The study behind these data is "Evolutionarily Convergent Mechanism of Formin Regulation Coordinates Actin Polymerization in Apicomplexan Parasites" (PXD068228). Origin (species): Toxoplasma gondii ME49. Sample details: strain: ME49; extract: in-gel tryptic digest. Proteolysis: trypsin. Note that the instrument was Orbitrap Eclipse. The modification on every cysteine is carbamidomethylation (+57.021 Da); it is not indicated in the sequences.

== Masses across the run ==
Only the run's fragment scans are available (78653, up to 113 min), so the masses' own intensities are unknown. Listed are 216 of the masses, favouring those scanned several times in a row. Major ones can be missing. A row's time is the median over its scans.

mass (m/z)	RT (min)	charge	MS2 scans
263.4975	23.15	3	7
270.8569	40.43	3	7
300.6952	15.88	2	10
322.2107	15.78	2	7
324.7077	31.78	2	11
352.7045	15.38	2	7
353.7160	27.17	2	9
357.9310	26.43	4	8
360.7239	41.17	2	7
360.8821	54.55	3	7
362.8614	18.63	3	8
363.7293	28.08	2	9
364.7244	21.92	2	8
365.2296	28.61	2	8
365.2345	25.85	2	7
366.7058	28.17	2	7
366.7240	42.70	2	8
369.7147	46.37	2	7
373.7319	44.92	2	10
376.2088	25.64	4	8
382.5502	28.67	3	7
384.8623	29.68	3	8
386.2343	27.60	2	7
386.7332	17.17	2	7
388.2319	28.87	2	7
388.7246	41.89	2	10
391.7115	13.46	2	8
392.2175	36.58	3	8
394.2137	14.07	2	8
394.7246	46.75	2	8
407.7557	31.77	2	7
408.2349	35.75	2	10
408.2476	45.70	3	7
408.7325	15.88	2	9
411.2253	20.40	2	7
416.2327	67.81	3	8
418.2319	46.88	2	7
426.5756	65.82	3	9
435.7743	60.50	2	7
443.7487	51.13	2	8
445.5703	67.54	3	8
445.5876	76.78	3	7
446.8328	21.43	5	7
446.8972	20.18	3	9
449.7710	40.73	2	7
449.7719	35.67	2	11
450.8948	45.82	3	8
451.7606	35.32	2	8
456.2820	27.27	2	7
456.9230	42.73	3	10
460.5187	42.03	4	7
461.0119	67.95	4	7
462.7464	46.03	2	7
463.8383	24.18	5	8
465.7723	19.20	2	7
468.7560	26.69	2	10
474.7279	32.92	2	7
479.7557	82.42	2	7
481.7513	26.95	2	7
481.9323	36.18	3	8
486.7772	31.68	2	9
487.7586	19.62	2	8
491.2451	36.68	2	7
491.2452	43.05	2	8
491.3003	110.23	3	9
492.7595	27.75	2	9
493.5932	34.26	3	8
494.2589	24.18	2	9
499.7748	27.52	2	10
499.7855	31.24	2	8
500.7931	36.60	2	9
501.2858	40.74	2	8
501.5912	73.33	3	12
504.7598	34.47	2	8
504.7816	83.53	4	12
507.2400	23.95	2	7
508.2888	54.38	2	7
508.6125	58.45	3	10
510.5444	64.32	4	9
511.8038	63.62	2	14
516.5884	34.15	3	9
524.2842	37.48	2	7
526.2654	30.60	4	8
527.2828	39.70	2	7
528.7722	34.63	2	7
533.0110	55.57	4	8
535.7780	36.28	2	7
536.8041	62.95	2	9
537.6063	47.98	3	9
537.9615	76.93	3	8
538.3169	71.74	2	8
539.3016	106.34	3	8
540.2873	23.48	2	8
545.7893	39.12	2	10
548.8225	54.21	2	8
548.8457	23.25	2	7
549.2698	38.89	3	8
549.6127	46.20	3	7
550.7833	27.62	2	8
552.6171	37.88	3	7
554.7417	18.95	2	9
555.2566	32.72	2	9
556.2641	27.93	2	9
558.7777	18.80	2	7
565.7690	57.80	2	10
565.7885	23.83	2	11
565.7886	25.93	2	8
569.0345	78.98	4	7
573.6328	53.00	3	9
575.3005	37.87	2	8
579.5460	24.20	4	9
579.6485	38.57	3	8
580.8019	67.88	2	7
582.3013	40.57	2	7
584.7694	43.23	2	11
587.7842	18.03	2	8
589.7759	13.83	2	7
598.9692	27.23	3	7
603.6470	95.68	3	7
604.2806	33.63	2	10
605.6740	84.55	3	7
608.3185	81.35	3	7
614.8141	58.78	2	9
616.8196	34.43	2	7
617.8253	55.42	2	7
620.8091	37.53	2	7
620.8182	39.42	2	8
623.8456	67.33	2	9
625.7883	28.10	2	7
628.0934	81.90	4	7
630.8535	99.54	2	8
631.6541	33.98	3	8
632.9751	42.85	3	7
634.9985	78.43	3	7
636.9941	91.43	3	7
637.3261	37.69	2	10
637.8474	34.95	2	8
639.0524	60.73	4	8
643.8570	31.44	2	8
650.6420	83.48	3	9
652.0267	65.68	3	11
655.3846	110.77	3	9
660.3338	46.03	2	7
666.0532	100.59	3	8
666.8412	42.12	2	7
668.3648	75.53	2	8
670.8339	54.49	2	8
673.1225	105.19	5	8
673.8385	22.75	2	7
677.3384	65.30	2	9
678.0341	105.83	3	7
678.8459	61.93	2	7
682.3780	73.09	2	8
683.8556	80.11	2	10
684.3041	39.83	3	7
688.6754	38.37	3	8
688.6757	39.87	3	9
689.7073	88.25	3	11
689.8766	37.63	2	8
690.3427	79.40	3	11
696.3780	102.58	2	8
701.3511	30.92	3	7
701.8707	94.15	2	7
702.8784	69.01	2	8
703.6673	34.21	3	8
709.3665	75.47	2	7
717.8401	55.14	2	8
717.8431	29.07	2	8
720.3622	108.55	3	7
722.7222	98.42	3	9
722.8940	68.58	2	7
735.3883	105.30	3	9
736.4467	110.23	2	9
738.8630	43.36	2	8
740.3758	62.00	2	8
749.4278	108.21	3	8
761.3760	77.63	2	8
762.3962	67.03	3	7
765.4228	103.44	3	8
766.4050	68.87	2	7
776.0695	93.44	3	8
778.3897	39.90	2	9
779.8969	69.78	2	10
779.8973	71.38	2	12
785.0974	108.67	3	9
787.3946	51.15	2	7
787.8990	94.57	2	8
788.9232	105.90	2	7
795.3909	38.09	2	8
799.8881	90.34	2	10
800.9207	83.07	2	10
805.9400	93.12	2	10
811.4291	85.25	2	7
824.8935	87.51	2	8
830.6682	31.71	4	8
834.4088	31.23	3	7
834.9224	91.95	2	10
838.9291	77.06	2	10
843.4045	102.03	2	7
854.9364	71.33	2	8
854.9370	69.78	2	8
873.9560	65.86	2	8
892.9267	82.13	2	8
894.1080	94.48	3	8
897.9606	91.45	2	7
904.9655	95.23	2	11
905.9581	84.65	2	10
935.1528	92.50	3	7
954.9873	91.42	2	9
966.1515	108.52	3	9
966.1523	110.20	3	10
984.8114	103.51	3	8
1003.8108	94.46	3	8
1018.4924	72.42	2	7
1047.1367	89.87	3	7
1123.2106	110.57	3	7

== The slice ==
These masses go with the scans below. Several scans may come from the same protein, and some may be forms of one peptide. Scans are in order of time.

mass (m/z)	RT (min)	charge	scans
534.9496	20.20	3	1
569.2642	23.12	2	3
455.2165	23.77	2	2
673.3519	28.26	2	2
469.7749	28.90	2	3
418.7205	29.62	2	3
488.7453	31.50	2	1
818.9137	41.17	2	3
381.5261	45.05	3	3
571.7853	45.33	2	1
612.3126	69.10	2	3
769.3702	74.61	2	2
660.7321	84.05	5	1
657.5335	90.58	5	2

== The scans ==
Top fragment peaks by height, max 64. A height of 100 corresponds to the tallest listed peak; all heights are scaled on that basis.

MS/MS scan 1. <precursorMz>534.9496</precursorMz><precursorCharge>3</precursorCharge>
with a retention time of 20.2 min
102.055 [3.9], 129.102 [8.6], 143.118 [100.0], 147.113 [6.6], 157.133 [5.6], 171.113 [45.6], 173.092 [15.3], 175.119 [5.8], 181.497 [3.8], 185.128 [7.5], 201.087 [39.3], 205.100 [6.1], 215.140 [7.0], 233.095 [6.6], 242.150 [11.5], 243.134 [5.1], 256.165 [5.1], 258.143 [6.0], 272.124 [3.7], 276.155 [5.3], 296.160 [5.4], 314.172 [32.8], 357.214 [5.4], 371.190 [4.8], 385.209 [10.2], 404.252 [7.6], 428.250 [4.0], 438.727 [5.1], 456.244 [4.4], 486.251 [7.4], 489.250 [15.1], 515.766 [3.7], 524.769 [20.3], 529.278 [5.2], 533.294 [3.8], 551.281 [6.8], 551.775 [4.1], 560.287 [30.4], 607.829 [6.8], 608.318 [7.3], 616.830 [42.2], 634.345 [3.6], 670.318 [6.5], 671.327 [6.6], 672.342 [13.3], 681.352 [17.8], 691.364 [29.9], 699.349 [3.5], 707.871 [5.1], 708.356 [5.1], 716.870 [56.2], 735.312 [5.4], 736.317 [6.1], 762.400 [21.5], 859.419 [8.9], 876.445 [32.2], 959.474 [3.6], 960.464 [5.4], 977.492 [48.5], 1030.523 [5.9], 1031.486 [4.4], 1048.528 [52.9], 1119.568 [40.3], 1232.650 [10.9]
Call: AVAELAATNAGTEKEK, almost certain, 99%
Labelled peaks:
  102.06 imm E
  129.10 y1-H2O
  143.12 a2
  147.11 y1
  157.13 int LA-CO
  171.11 b2
  173.09 int AT
  185.13 int LA
  201.09 int AE
  215.14 int EL-CO
  242.15 b3
  243.13 int EL
  256.17 int LAA
  258.14 y2-H2O
  276.16 y2
  296.16 int AEL-H2O
  314.17 int AEL
  357.21 int LAAT
  371.19 b4
  385.21 int AELA
  404.25 y3
  438.73 y8 2+
  489.25 y9 2+
  515.77 y10-H2O 2+
  524.77 y10 2+
  529.28 parent-NH3 3+
  533.29 y4
  551.28 y11-H2O 2+
  551.78 y11-NH3 2+
  560.29 y11 2+
  607.83 y12-H2O 2+
  608.32 y12-NH3 2+
  616.83 y12 2+
  634.35 y5
  672.34 y13-H2O 2+
  681.35 y13 2+
  691.36 y6
  707.87 y14-H2O 2+
  708.36 y14-NH3 2+
  716.87 y14 2+
  762.40 y7
  859.42 y8-NH3
  876.45 y8
  959.47 y9-H2O
  960.46 y9-NH3
  977.49 y9
  1030.52 y10-H2O
  1048.53 y10
  1119.57 y11
  1232.65 y12

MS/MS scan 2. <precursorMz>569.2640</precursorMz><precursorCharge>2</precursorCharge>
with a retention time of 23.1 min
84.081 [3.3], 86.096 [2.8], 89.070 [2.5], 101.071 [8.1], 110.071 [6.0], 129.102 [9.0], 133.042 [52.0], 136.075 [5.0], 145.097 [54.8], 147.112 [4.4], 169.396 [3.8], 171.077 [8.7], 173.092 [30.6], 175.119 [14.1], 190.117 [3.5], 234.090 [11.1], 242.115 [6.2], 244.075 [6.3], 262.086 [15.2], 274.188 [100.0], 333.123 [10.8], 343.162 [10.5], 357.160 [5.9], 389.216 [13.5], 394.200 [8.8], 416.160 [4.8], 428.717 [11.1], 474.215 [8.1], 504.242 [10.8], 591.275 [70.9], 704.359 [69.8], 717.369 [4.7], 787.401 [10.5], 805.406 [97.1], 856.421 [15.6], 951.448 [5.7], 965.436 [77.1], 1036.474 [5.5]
Call: TACTLSDDVR, almost certain, 99%
Labelled peaks:
  86.10 imm L/I
  133.04 imm C(cam)
  145.10 a2
  173.09 b2
  175.12 y1
  234.09 int CT-CO
  244.08 int CT-H2O
  262.09 int CT
  274.19 y2
  333.12 b3
  389.22 y3
  394.20 y7-H2O 2+
  416.16 b4-H2O
  474.22 y8-H2O 2+
  504.24 y4
  591.28 y5
  704.36 y6
  787.40 y7-H2O
  805.41 y7
  965.44 y8
  1036.47 y9

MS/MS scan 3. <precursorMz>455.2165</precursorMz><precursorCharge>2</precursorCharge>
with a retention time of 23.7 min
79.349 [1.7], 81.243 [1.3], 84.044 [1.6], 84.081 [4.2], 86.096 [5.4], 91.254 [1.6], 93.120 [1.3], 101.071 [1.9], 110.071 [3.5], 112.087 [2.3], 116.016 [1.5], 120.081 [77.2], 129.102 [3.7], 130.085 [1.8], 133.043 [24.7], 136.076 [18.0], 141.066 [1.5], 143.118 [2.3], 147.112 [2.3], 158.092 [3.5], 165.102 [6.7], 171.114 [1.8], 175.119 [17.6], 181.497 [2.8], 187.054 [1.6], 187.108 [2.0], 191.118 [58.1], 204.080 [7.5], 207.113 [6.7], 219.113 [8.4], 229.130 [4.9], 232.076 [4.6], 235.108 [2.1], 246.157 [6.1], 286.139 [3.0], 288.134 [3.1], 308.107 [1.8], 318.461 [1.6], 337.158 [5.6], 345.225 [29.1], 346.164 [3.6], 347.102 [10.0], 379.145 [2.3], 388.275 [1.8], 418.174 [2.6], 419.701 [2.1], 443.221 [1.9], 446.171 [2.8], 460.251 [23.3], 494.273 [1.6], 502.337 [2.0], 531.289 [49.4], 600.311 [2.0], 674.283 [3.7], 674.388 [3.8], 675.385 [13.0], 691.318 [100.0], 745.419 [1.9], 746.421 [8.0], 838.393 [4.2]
Call: AFCADVAR, almost certain, 99%
Labelled peaks:
  112.09 imm R-NH3
  120.08 imm F
  133.04 imm C(cam)
  143.12 int VA-CO
  158.09 y1-NH3
  171.11 int VA
  175.12 y1
  191.12 a2
  204.08 int CA-CO
  219.11 b2
  229.13 y2-NH3
  232.08 int CA
  246.16 y2
  286.14 int ADV
  308.11 int FC
  337.16 y6-H2O 2+
  345.23 y3
  346.16 y6 2+
  347.10 int CAD
  379.15 b3
  419.70 y7 2+
  443.22 y4-NH3
  446.17 int CADV
  460.25 y4
  531.29 y5
  691.32 y6
  838.39 y7

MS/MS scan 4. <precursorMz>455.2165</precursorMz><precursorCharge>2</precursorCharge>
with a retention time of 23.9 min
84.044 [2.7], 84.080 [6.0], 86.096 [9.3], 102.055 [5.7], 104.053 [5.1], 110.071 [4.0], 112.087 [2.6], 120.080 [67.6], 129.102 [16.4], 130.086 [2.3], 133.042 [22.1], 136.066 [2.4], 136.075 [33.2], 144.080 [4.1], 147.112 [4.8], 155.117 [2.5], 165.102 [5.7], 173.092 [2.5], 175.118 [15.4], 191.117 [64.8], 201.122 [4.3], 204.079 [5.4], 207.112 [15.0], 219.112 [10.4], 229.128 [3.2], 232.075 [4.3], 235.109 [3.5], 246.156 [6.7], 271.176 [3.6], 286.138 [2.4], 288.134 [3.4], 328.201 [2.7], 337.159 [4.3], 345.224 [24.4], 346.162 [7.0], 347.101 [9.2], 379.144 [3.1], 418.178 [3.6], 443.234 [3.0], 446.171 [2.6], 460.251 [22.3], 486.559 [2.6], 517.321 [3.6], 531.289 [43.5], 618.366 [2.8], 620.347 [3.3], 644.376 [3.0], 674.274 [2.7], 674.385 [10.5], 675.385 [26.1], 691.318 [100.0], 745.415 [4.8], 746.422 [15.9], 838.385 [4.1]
Same precursor as scan 3 and at about the same time. The peaks in common include scan 3's y1, y2, y3, y4, y5, y6, y6 2+ and y7.
Call: AFCADVAR, almost certain, 99%
Labelled peaks:
  112.09 imm R-NH3
  120.08 imm F
  133.04 imm C(cam)
  175.12 y1
  191.12 a2
  204.08 int CA-CO
  219.11 b2
  229.13 y2-NH3
  232.08 int CA
  246.16 y2
  286.14 int ADV
  328.20 y3-NH3
  337.16 y6-H2O 2+
  345.22 y3
  346.16 y6 2+
  347.10 int CAD
  379.14 b3
  446.17 int CADV
  460.25 y4
  531.29 y5
  691.32 y6
  838.39 y7

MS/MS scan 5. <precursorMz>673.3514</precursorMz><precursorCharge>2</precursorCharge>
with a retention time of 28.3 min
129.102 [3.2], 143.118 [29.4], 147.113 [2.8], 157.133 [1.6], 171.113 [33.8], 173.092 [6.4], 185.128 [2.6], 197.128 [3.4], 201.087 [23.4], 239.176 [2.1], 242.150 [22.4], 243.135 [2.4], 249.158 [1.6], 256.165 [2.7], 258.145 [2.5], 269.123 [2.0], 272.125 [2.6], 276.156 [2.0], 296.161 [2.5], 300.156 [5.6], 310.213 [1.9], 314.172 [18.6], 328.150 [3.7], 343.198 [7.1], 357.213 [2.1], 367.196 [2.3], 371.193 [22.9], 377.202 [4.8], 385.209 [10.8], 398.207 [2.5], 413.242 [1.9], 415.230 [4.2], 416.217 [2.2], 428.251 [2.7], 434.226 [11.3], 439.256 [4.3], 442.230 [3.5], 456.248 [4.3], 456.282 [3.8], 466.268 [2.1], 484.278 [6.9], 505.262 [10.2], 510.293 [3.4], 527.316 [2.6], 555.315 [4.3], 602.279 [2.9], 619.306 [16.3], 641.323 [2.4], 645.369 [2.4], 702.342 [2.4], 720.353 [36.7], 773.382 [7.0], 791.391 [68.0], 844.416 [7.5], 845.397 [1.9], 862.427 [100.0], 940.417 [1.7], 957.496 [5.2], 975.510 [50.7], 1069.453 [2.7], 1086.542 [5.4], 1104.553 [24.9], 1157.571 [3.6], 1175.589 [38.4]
Relative to scan 1, this peptide measures about 257.14 Da lighter. The peaks in common include scan 1's b2, b3, b4, y1 and y2. Moved by the same mass: that scan's y5 to 377.20 (y3 here), y6 to 434.23 (y4 here), y7 to 505.26 (y5 here), y8 to 619.31 (y6 here), y9 to 720.35 (y7 here).
Call: AVAELAATNAGTEK, almost certain, 99%
Labelled peaks:
  129.10 y1-H2O
  143.12 a2
  147.11 y1
  157.13 int LA-CO
  171.11 b2
  173.09 int AT
  185.13 int LA
  201.09 int AE
  242.15 b3
  243.14 int EL
  256.17 int LAA
  258.15 y2-H2O
  276.16 y2
  296.16 int AEL-H2O
  300.16 int VAE
  314.17 int AEL
  343.20 a4
  357.21 int LAAT
  371.19 b4
  377.20 y3
  385.21 int AELA
  413.24 int VAEL
  416.22 y4-H2O
  434.23 y4
  456.28 a5
  466.27 b5-H2O
  484.28 b5
  505.26 y5
  527.32 a6
  555.32 b6
  602.28 y6-NH3
  619.31 y6
  702.34 y7-H2O
  720.35 y7
  773.38 y8-H2O
  791.39 y8
  844.42 y9-H2O
  845.40 y9-NH3
  862.43 y9
  957.50 y10-H2O
  975.51 y10
  1086.54 y11-H2O
  1104.55 y11
  1157.57 y12-H2O
  1175.59 y12

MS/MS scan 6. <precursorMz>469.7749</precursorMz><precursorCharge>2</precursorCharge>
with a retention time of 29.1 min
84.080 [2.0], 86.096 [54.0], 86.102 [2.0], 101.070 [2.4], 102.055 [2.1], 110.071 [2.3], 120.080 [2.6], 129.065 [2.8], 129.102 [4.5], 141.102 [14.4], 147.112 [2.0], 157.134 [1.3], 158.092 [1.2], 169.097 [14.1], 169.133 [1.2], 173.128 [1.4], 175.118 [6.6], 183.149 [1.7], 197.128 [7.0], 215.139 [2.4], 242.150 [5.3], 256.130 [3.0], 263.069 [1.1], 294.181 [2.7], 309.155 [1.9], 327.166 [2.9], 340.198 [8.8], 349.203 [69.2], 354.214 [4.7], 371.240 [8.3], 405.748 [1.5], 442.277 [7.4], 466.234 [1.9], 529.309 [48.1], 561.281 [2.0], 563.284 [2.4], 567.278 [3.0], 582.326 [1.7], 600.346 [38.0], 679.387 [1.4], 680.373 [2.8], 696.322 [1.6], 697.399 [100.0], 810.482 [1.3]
Call: GALPASAPVR, almost certain, 99%
Labelled peaks:
  86.10 imm L/I
  101.07 a2
  129.07 b2
  141.10 int PA-CO
  158.09 y1-NH3
  169.10 int PA
  169.13 int PV-CO
  175.12 y1
  197.13 int PV
  242.15 b3
  256.13 int PAS
  327.17 int PASA
  340.20 y7-H2O 2+
  349.20 y7 2+
  354.21 y3-NH3
  371.24 y3
  405.75 y8 2+
  442.28 y4
  529.31 y5
  600.35 y6
  679.39 y7-H2O
  680.37 y7-NH3
  697.40 y7
  810.48 y8

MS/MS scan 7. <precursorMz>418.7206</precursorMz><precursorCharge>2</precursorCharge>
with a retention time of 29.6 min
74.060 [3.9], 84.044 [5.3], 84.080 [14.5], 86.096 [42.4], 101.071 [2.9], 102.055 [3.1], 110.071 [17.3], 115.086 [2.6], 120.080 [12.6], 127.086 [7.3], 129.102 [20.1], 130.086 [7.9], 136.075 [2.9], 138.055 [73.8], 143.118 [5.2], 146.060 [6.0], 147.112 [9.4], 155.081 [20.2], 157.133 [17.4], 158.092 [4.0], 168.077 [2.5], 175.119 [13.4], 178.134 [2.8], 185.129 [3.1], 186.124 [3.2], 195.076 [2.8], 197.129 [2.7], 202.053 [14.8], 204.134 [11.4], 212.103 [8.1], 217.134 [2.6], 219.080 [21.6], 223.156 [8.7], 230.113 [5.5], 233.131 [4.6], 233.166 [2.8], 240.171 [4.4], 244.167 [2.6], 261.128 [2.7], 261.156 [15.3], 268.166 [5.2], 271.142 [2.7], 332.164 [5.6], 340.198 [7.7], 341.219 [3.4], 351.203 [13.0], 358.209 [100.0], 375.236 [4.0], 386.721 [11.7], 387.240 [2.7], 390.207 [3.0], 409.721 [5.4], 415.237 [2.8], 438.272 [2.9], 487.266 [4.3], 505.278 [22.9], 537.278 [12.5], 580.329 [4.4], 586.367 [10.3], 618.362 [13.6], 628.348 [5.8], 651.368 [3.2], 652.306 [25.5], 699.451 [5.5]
Call: AM(+15.99)LFPGGK, almost certain, 99%
Labelled peaks:
  84.08 imm K-NH3
  86.10 imm L/I
  120.08 imm F
  129.10 y1-H2O
  130.09 y1-NH3
  147.11 y1
  155.08 b2-CH4SO
  186.12 y2-H2O
  204.13 y2
  212.10 int PGG
  219.08 b2
  261.16 y3
  268.17 b3-CH4SO
  332.16 b3
  340.20 y4-H2O
  358.21 y4
  386.72 parent-CH4SO 2+
  415.24 b4-CH4SO
  505.28 y5
  618.36 y6

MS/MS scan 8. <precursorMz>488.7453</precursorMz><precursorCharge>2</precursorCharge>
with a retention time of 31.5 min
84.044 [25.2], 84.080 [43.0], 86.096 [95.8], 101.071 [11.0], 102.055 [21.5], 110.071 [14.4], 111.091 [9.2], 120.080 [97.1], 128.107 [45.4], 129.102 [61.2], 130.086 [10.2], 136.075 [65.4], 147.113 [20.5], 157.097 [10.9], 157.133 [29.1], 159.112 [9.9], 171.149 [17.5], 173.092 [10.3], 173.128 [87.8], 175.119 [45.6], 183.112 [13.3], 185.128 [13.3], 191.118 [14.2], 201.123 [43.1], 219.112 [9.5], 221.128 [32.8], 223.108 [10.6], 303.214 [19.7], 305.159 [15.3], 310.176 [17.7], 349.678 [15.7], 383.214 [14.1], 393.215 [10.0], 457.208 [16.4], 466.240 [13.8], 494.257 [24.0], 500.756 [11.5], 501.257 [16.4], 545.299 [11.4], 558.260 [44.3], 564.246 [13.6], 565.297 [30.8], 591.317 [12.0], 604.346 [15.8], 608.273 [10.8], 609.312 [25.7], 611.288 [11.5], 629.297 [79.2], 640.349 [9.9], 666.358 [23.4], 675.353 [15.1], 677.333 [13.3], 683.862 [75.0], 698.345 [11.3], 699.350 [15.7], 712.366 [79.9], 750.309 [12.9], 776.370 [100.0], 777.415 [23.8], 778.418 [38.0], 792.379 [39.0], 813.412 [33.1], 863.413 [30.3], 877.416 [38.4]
Call: VTFATM(+15.99)YK, almost certain, 99%
Labelled peaks:
  84.08 imm K-NH3
  120.08 imm F
  129.10 y1-H2O
  130.09 y1-NH3
  136.08 imm Y
  147.11 y1
  173.13 a2
  183.11 b2-H2O
  201.12 b2
  310.18 y2
  393.22 y3-CH4SO
  457.21 y3
  494.26 y4-CH4SO
  558.26 y4
  565.30 y5-CH4SO
  611.29 y5-H2O
  629.30 y5
  712.37 y6-CH4SO
  776.37 y6
  813.41 y7-CH4SO
  877.42 y7

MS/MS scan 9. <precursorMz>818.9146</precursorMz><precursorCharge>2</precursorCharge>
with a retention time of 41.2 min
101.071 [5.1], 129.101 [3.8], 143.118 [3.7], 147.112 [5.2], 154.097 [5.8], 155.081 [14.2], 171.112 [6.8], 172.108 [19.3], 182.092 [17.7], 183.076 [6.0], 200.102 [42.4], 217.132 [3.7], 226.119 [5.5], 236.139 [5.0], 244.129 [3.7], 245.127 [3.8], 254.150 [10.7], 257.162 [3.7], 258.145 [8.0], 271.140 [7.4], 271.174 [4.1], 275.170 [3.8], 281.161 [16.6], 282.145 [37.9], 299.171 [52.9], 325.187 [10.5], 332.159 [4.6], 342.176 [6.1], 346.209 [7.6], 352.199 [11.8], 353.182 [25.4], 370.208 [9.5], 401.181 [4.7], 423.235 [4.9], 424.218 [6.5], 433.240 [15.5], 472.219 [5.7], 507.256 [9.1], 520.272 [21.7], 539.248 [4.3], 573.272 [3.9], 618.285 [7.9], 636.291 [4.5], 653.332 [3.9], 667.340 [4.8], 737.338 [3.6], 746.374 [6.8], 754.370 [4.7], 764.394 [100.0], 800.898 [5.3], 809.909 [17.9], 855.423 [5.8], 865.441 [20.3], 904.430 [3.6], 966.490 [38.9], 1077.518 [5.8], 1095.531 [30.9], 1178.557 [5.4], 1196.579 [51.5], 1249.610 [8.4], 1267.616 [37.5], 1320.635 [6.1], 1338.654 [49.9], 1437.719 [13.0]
Call: QAVAATETTPFSSAQK, almost certain, 99%
Labelled peaks:
  101.07 a1
  129.10 y1-H2O
  143.12 int AV-CO
  147.11 y1
  171.11 int AV
  172.11 a2
  182.09 b2-H2O
  183.08 b2-NH3
  200.10 b2
  217.13 int PF-CO
  226.12 int AAT-H2O
  244.13 int AAT
  245.13 int PF
  257.16 y2-H2O
  258.15 y2-NH3
  271.17 a3
  275.17 y2
  281.16 b3-H2O
  282.15 b3-NH3
  299.17 b3
  332.16 int PFS
  346.21 y3
  352.20 b4-H2O
  353.18 b4-NH3
  370.21 b4
  423.24 b5-H2O
  424.22 b5-NH3
  433.24 y4
  520.27 y5
  618.29 int PFSSAQ
  667.34 y6
  754.37 b8-H2O
  764.39 y7
  809.91 parent-H2O 2+
  855.42 b9-H2O
  865.44 y8
  966.49 y9
  1077.52 y10-H2O
  1095.53 y10
  1178.56 y11-H2O
  1196.58 y11
  1249.61 y12-H2O
  1267.62 y12
  1320.64 y13-H2O
  1338.65 y13
  1437.72 y14

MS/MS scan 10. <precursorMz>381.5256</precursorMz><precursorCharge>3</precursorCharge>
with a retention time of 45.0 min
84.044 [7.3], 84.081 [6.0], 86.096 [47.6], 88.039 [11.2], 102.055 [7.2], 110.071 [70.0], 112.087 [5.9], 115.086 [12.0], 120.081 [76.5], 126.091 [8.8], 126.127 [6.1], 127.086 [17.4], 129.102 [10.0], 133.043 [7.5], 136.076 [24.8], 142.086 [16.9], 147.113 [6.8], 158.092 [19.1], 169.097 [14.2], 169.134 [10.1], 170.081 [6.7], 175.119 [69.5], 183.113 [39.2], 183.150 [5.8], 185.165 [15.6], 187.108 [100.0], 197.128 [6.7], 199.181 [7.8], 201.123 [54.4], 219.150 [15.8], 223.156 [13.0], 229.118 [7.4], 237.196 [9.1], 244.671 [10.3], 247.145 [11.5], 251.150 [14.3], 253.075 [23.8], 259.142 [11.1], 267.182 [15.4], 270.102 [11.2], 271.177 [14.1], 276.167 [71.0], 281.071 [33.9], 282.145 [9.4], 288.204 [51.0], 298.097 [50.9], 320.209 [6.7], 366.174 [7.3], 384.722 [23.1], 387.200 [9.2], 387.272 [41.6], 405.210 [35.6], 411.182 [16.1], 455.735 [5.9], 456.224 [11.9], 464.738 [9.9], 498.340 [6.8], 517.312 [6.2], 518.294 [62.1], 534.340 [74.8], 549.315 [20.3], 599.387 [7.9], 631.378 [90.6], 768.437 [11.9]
Call: DVCHLLETR, almost certain, 99%
Labelled peaks:
  84.04 imm E-H2O
  86.10 imm L/I
  88.04 a1
  102.06 imm E
  110.07 imm H
  112.09 imm R-NH3
  133.04 imm C(cam)
  158.09 y1-NH3
  175.12 y1
  187.11 a2
  223.16 int HL-CO
  251.15 int HL
  259.14 y2-NH3
  270.10 int CH-CO
  276.17 y2
  298.10 int CH
  384.72 y6 2+
  387.20 y3-H2O
  405.21 y3
  411.18 int CHL
  455.74 y7-H2O 2+
  456.22 y7-NH3 2+
  464.74 y7 2+
  518.29 y4
  631.38 y5
  768.44 y6

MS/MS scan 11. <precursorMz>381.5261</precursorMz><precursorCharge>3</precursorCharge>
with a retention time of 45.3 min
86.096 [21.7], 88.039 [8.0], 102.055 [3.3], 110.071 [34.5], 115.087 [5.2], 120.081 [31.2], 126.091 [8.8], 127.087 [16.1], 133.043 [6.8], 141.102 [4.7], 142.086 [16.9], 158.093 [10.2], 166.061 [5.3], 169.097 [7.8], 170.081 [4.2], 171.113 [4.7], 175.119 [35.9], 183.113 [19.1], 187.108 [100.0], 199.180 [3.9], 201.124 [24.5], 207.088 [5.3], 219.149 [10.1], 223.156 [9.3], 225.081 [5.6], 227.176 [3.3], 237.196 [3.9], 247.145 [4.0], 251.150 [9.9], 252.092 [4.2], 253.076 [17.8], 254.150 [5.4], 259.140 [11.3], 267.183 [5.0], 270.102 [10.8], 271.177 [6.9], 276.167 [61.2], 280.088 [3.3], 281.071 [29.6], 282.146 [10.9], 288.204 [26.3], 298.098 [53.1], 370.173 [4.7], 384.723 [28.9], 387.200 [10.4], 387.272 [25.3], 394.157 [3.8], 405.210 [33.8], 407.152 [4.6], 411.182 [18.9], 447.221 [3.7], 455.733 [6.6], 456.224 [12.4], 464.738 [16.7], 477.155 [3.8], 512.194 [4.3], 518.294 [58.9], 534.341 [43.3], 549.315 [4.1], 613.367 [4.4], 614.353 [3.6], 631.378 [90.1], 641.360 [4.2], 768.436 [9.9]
Same precursor as scan 10 and at about the same time. Recurring here: scan 10's y1, y2, y3, y4, y5, y6, y6 2+ and y7 2+.
Call: DVCHLLETR, almost certain, 99%
Labelled peaks:
  86.10 imm L/I
  88.04 a1
  102.06 imm E
  110.07 imm H
  133.04 imm C(cam)
  158.09 y1-NH3
  175.12 y1
  187.11 a2
  199.18 int LL-CO
  223.16 int HL-CO
  227.18 int LL
  251.15 int HL
  259.14 y2-NH3
  270.10 int CH-CO
  276.17 y2
  298.10 int CH
  384.72 y6 2+
  387.20 y3-H2O
  405.21 y3
  411.18 int CHL
  455.73 y7-H2O 2+
  456.22 y7-NH3 2+
  464.74 y7 2+
  512.19 b4
  518.29 y4
  613.37 y5-H2O
  614.35 y5-NH3
  631.38 y5
  768.44 y6

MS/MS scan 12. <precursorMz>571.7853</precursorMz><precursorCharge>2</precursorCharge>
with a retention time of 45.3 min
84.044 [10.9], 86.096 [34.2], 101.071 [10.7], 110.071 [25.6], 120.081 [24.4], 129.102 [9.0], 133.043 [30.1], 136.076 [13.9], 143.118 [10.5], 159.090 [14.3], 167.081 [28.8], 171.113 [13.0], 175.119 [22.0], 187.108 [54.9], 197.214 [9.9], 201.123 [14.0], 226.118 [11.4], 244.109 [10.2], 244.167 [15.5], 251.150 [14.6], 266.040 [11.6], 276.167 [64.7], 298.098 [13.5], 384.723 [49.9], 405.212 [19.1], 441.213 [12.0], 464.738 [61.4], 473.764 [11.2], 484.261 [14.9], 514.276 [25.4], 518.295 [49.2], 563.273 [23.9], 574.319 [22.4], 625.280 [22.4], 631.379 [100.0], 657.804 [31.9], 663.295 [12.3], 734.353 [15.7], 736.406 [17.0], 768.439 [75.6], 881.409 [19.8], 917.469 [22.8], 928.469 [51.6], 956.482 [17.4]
The same neutral mass as scan 11, at another charge and at about the same time. The peaks in common include scan 11's y1, y2, y3, y4, y5, y6, y6 2+ and y7 2+.
Call: DVCHLLETR, almost certain, 99%
Labelled peaks:
  84.04 imm E-H2O
  86.10 imm L/I
  110.07 imm H
  133.04 imm C(cam)
  175.12 y1
  187.11 a2
  251.15 int HL
  276.17 y2
  298.10 int CH
  384.72 y6 2+
  405.21 y3
  464.74 y7 2+
  514.28 y8 2+
  518.30 y4
  563.27 parent-NH3 2+
  625.28 b5
  631.38 y5
  768.44 y6
  928.47 y7

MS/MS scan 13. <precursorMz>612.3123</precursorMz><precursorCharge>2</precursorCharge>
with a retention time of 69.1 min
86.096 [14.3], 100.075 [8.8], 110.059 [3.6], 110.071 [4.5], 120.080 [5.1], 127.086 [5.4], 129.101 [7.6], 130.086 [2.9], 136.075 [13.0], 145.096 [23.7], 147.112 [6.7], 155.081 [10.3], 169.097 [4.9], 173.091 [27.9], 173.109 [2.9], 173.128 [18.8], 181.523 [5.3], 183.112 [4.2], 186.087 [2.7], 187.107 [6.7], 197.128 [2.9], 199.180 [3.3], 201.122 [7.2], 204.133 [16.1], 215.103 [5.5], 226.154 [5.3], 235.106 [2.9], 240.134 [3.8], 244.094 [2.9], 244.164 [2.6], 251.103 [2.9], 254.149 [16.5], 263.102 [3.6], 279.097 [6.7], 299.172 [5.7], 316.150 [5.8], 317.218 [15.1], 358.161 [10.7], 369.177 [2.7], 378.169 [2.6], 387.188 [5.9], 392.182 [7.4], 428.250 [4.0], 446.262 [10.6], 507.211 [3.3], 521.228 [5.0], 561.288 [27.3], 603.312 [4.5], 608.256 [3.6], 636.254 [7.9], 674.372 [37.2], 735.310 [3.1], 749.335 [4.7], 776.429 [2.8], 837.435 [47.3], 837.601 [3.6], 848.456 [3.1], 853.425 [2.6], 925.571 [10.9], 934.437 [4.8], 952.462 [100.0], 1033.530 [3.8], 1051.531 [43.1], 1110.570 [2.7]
Call: ATVDYLDELGK, almost certain, 99%
Labelled peaks:
  86.10 imm L/I
  129.10 y1-H2O
  130.09 y1-NH3
  136.08 imm Y
  145.10 a2
  147.11 y1
  155.08 b2-H2O
  173.09 b2
  173.13 int TV-CO
  183.11 int TV-H2O
  187.11 y2-NH3
  201.12 int TV
  204.13 y2
  215.10 int VD
  244.16 a3
  251.10 int DY-CO
  254.15 b3-H2O
  279.10 int DY
  316.15 int TVD
  317.22 y3
  358.16 int LDE
  369.18 b4-H2O
  378.17 int VDY
  387.19 b4
  392.18 int DYL
  428.25 y4-H2O
  446.26 y4
  507.21 int DYLD
  521.23 int YLDE
  561.29 y5
  603.31 parent-H2O 2+
  674.37 y6
  837.44 y7
  952.46 y8
  1051.53 y9

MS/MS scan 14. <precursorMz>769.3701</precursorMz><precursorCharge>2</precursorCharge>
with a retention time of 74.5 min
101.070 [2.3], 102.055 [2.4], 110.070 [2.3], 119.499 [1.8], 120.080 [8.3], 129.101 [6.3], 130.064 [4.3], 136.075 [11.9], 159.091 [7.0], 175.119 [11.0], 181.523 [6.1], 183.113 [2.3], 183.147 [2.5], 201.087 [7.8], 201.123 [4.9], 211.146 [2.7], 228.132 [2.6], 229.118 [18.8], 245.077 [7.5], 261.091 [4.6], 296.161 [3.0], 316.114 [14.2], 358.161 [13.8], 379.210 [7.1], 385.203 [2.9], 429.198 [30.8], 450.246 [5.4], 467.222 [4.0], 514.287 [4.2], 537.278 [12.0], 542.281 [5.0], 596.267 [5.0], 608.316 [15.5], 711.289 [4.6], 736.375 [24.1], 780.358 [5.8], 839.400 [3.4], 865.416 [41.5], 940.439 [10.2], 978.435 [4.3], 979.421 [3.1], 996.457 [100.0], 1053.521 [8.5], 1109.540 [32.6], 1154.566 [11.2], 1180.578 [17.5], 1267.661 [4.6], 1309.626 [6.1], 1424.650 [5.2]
Call: LDEAIMEQASAGFR, almost certain, 99%
Labelled peaks:
  101.07 imm Q
  102.06 imm E
  120.08 imm F
  175.12 y1
  201.09 int EA
  201.12 a2
  229.12 b2
  245.08 int DE
  261.09 int ME
  316.11 int DEA
  358.16 b3
  379.21 y3
  429.20 b4
  450.25 y4
  514.29 a5
  537.28 y5
  542.28 b5
  608.32 y6
  736.38 y7
  865.42 y8
  996.46 y9
  1109.54 y10
  1180.58 y11
  1309.63 y12
  1424.65 y13

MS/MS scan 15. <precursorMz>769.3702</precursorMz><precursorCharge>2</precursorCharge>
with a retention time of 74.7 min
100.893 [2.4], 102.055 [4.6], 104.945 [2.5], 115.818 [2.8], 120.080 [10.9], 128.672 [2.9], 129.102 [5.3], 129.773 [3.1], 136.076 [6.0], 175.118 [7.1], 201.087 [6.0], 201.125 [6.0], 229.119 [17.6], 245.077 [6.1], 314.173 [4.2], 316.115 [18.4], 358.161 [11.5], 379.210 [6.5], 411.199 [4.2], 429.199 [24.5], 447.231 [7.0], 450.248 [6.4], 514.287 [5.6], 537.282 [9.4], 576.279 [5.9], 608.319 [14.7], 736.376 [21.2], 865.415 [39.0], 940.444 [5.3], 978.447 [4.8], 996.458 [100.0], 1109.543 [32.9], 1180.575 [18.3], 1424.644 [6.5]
The same precursor as scan 14 and at about the same time. Shared peaks include that scan's y5, y6, y7, y8, y9, y10, y11 and y13.
Call: LDEAIMEQASAGFR, almost certain, 99%
Labelled peaks:
  102.06 imm E
  120.08 imm F
  175.12 y1
  201.09 int EA
  201.13 a2
  229.12 b2
  245.08 int DE
  314.17 int EAI
  316.12 int DEA
  358.16 b3
  379.21 y3
  429.20 b4
  450.25 y4
  537.28 y5
  608.32 y6
  736.38 y7
  865.42 y8
  978.45 y9-H2O
  996.46 y9
  1109.54 y10
  1180.58 y11
  1424.64 y13

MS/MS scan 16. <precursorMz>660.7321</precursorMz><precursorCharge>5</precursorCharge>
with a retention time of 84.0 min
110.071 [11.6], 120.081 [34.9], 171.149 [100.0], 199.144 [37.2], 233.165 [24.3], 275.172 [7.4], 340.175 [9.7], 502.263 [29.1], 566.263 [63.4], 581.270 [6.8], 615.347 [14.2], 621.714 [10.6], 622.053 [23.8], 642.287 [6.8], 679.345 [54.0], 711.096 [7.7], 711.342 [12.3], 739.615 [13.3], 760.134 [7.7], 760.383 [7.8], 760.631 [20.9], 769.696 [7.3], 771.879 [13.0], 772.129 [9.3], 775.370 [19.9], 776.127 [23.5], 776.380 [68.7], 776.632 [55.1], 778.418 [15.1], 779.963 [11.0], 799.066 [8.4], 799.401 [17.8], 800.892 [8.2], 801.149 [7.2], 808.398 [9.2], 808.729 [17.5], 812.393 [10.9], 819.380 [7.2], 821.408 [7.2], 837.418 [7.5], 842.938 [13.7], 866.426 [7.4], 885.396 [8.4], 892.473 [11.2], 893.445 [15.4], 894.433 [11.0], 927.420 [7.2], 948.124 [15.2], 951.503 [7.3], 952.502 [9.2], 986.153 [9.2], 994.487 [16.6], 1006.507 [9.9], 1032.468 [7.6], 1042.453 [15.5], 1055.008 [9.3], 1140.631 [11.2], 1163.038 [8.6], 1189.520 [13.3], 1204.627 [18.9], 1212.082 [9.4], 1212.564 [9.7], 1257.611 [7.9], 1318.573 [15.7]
Call: VVFIDEHGLDDFEVSHQKPLTDVIGSM(+15.99)GAK, highly likely, 90%
Labelled peaks:
  110.07 imm H
  120.08 imm F
  171.15 a2
  199.14 b2
  275.17 y3
  340.18 y7 2+
  502.26 y6-CH4SO
  566.26 y6
  615.35 y7-CH4SO
  679.35 y7
  778.42 y8
  842.94 y16 2+
  866.43 y24 3+
  892.47 y17 2+
  893.45 y9
  994.49 y10
  1140.63 y12-CH4SO
  1204.63 y12

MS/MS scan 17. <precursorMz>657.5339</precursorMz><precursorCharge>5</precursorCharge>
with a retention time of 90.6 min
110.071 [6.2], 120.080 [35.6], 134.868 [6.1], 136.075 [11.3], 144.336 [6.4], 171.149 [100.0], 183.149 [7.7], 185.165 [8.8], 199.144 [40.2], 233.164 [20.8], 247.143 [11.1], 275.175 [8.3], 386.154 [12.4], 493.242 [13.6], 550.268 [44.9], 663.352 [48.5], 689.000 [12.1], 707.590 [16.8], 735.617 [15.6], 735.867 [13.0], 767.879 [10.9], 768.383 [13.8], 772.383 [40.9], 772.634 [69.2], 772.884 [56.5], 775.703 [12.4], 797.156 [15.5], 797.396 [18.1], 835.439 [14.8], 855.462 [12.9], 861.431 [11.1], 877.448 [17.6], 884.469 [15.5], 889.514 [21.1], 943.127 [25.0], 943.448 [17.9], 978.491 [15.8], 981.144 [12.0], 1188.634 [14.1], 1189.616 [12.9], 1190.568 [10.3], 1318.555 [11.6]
Relative to scan 16, the neutral mass is about 15.99 Da lighter. Shared peaks include scan 16's b2 and y3. Moved by the same mass: scan 16's y6 to 550.27, y7 to 663.35, y9 to 877.45, y10 to 978.49, y12 to 1188.63.
Call: VVFIDEHGLDDFEVSHQKPLTDVIGSMGAK, highly likely, 90%
Labelled peaks:
  110.07 imm H
  120.08 imm F
  171.15 a2
  199.14 b2
  247.14 int VF
  275.18 y3
  493.24 y5
  550.27 y6
  663.35 y7
  877.45 y9
  884.47 y17 2+
  978.49 y10
  1188.63 y12

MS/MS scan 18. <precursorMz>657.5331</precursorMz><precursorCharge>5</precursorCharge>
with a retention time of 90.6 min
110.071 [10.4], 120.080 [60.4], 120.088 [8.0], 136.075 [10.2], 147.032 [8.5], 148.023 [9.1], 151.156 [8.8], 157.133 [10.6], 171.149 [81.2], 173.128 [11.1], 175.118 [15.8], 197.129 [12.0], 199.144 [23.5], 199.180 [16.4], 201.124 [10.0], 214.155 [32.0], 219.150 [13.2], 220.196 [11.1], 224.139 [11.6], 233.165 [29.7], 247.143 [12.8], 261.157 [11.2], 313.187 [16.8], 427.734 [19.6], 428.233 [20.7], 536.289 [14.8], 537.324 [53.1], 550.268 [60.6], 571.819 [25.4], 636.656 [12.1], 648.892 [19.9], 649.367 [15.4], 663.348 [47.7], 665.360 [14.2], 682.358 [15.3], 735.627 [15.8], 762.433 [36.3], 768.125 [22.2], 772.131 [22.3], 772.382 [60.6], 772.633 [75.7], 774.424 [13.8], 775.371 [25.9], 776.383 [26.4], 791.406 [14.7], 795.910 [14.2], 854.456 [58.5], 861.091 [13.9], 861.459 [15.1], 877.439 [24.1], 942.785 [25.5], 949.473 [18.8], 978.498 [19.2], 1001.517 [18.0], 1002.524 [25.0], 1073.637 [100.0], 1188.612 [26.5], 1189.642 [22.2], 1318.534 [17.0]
Same precursor as scan 17 and at about the same time. Shared peaks include scan 17's b2, y6, y7, y9, y10 and y12.
Call: VVFIDEHGLDDFEVSHQKPLTDVIGSMGAK, highly likely, 90%
Labelled peaks:
  110.07 imm H
  120.08 imm F
  171.15 a2
  199.14 b2
  201.12 y2-NH3
  550.27 y6
  663.35 y7
  762.43 y8
  861.09 y24 3+
  877.44 y9
  978.50 y10
  1188.61 y12

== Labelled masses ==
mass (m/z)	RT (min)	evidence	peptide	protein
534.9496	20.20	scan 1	AVAELAATNAGTEKEK	Transmembrane protein (S8F388)
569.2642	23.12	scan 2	TACTLSDDVR	Transmembrane protein (S8F388)
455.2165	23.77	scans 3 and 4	AFCADVAR	Transmembrane protein (S8F388)
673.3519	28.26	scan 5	AVAELAATNAGTEK	Transmembrane protein (S8F388)
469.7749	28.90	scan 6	GALPASAPVR	Transmembrane protein (S8F388)
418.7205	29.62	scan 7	AM(+15.99)LFPGGK	Transmembrane protein (S8F388)
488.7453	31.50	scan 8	VTFATM(+15.99)YK	Transmembrane protein (S8F388)
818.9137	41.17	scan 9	QAVAATETTPFSSAQK	Transmembrane protein (S8F388)
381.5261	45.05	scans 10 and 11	DVCHLLETR	Transmembrane protein (S8F388)
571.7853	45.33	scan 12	DVCHLLETR	Transmembrane protein (S8F388)
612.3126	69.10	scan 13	ATVDYLDELGK	Transmembrane protein (S8F388)
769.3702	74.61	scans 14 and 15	LDEAIMEQASAGFR	Transmembrane protein (S8F388)
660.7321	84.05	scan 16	VVFIDEHGLDDFEVSHQKPLTDVIGSM(+15.99)GAK	Transmembrane protein (S8F388)
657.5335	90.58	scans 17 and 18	VVFIDEHGLDDFEVSHQKPLTDVIGSMGAK	Transmembrane protein (S8F388)

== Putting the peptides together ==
- Scans 1, 2, 3, 4, 5, 6, 7, 8, 9, 10, 11, 12, 13, 14, 15, 16, 17 and 18: 12 peptides of Transmembrane protein (TGME49_289380, S8F388). These scans cover residues 596-613, 616-626, 724-739, 751-766, 777-811 and 844-887 of its 921 residues.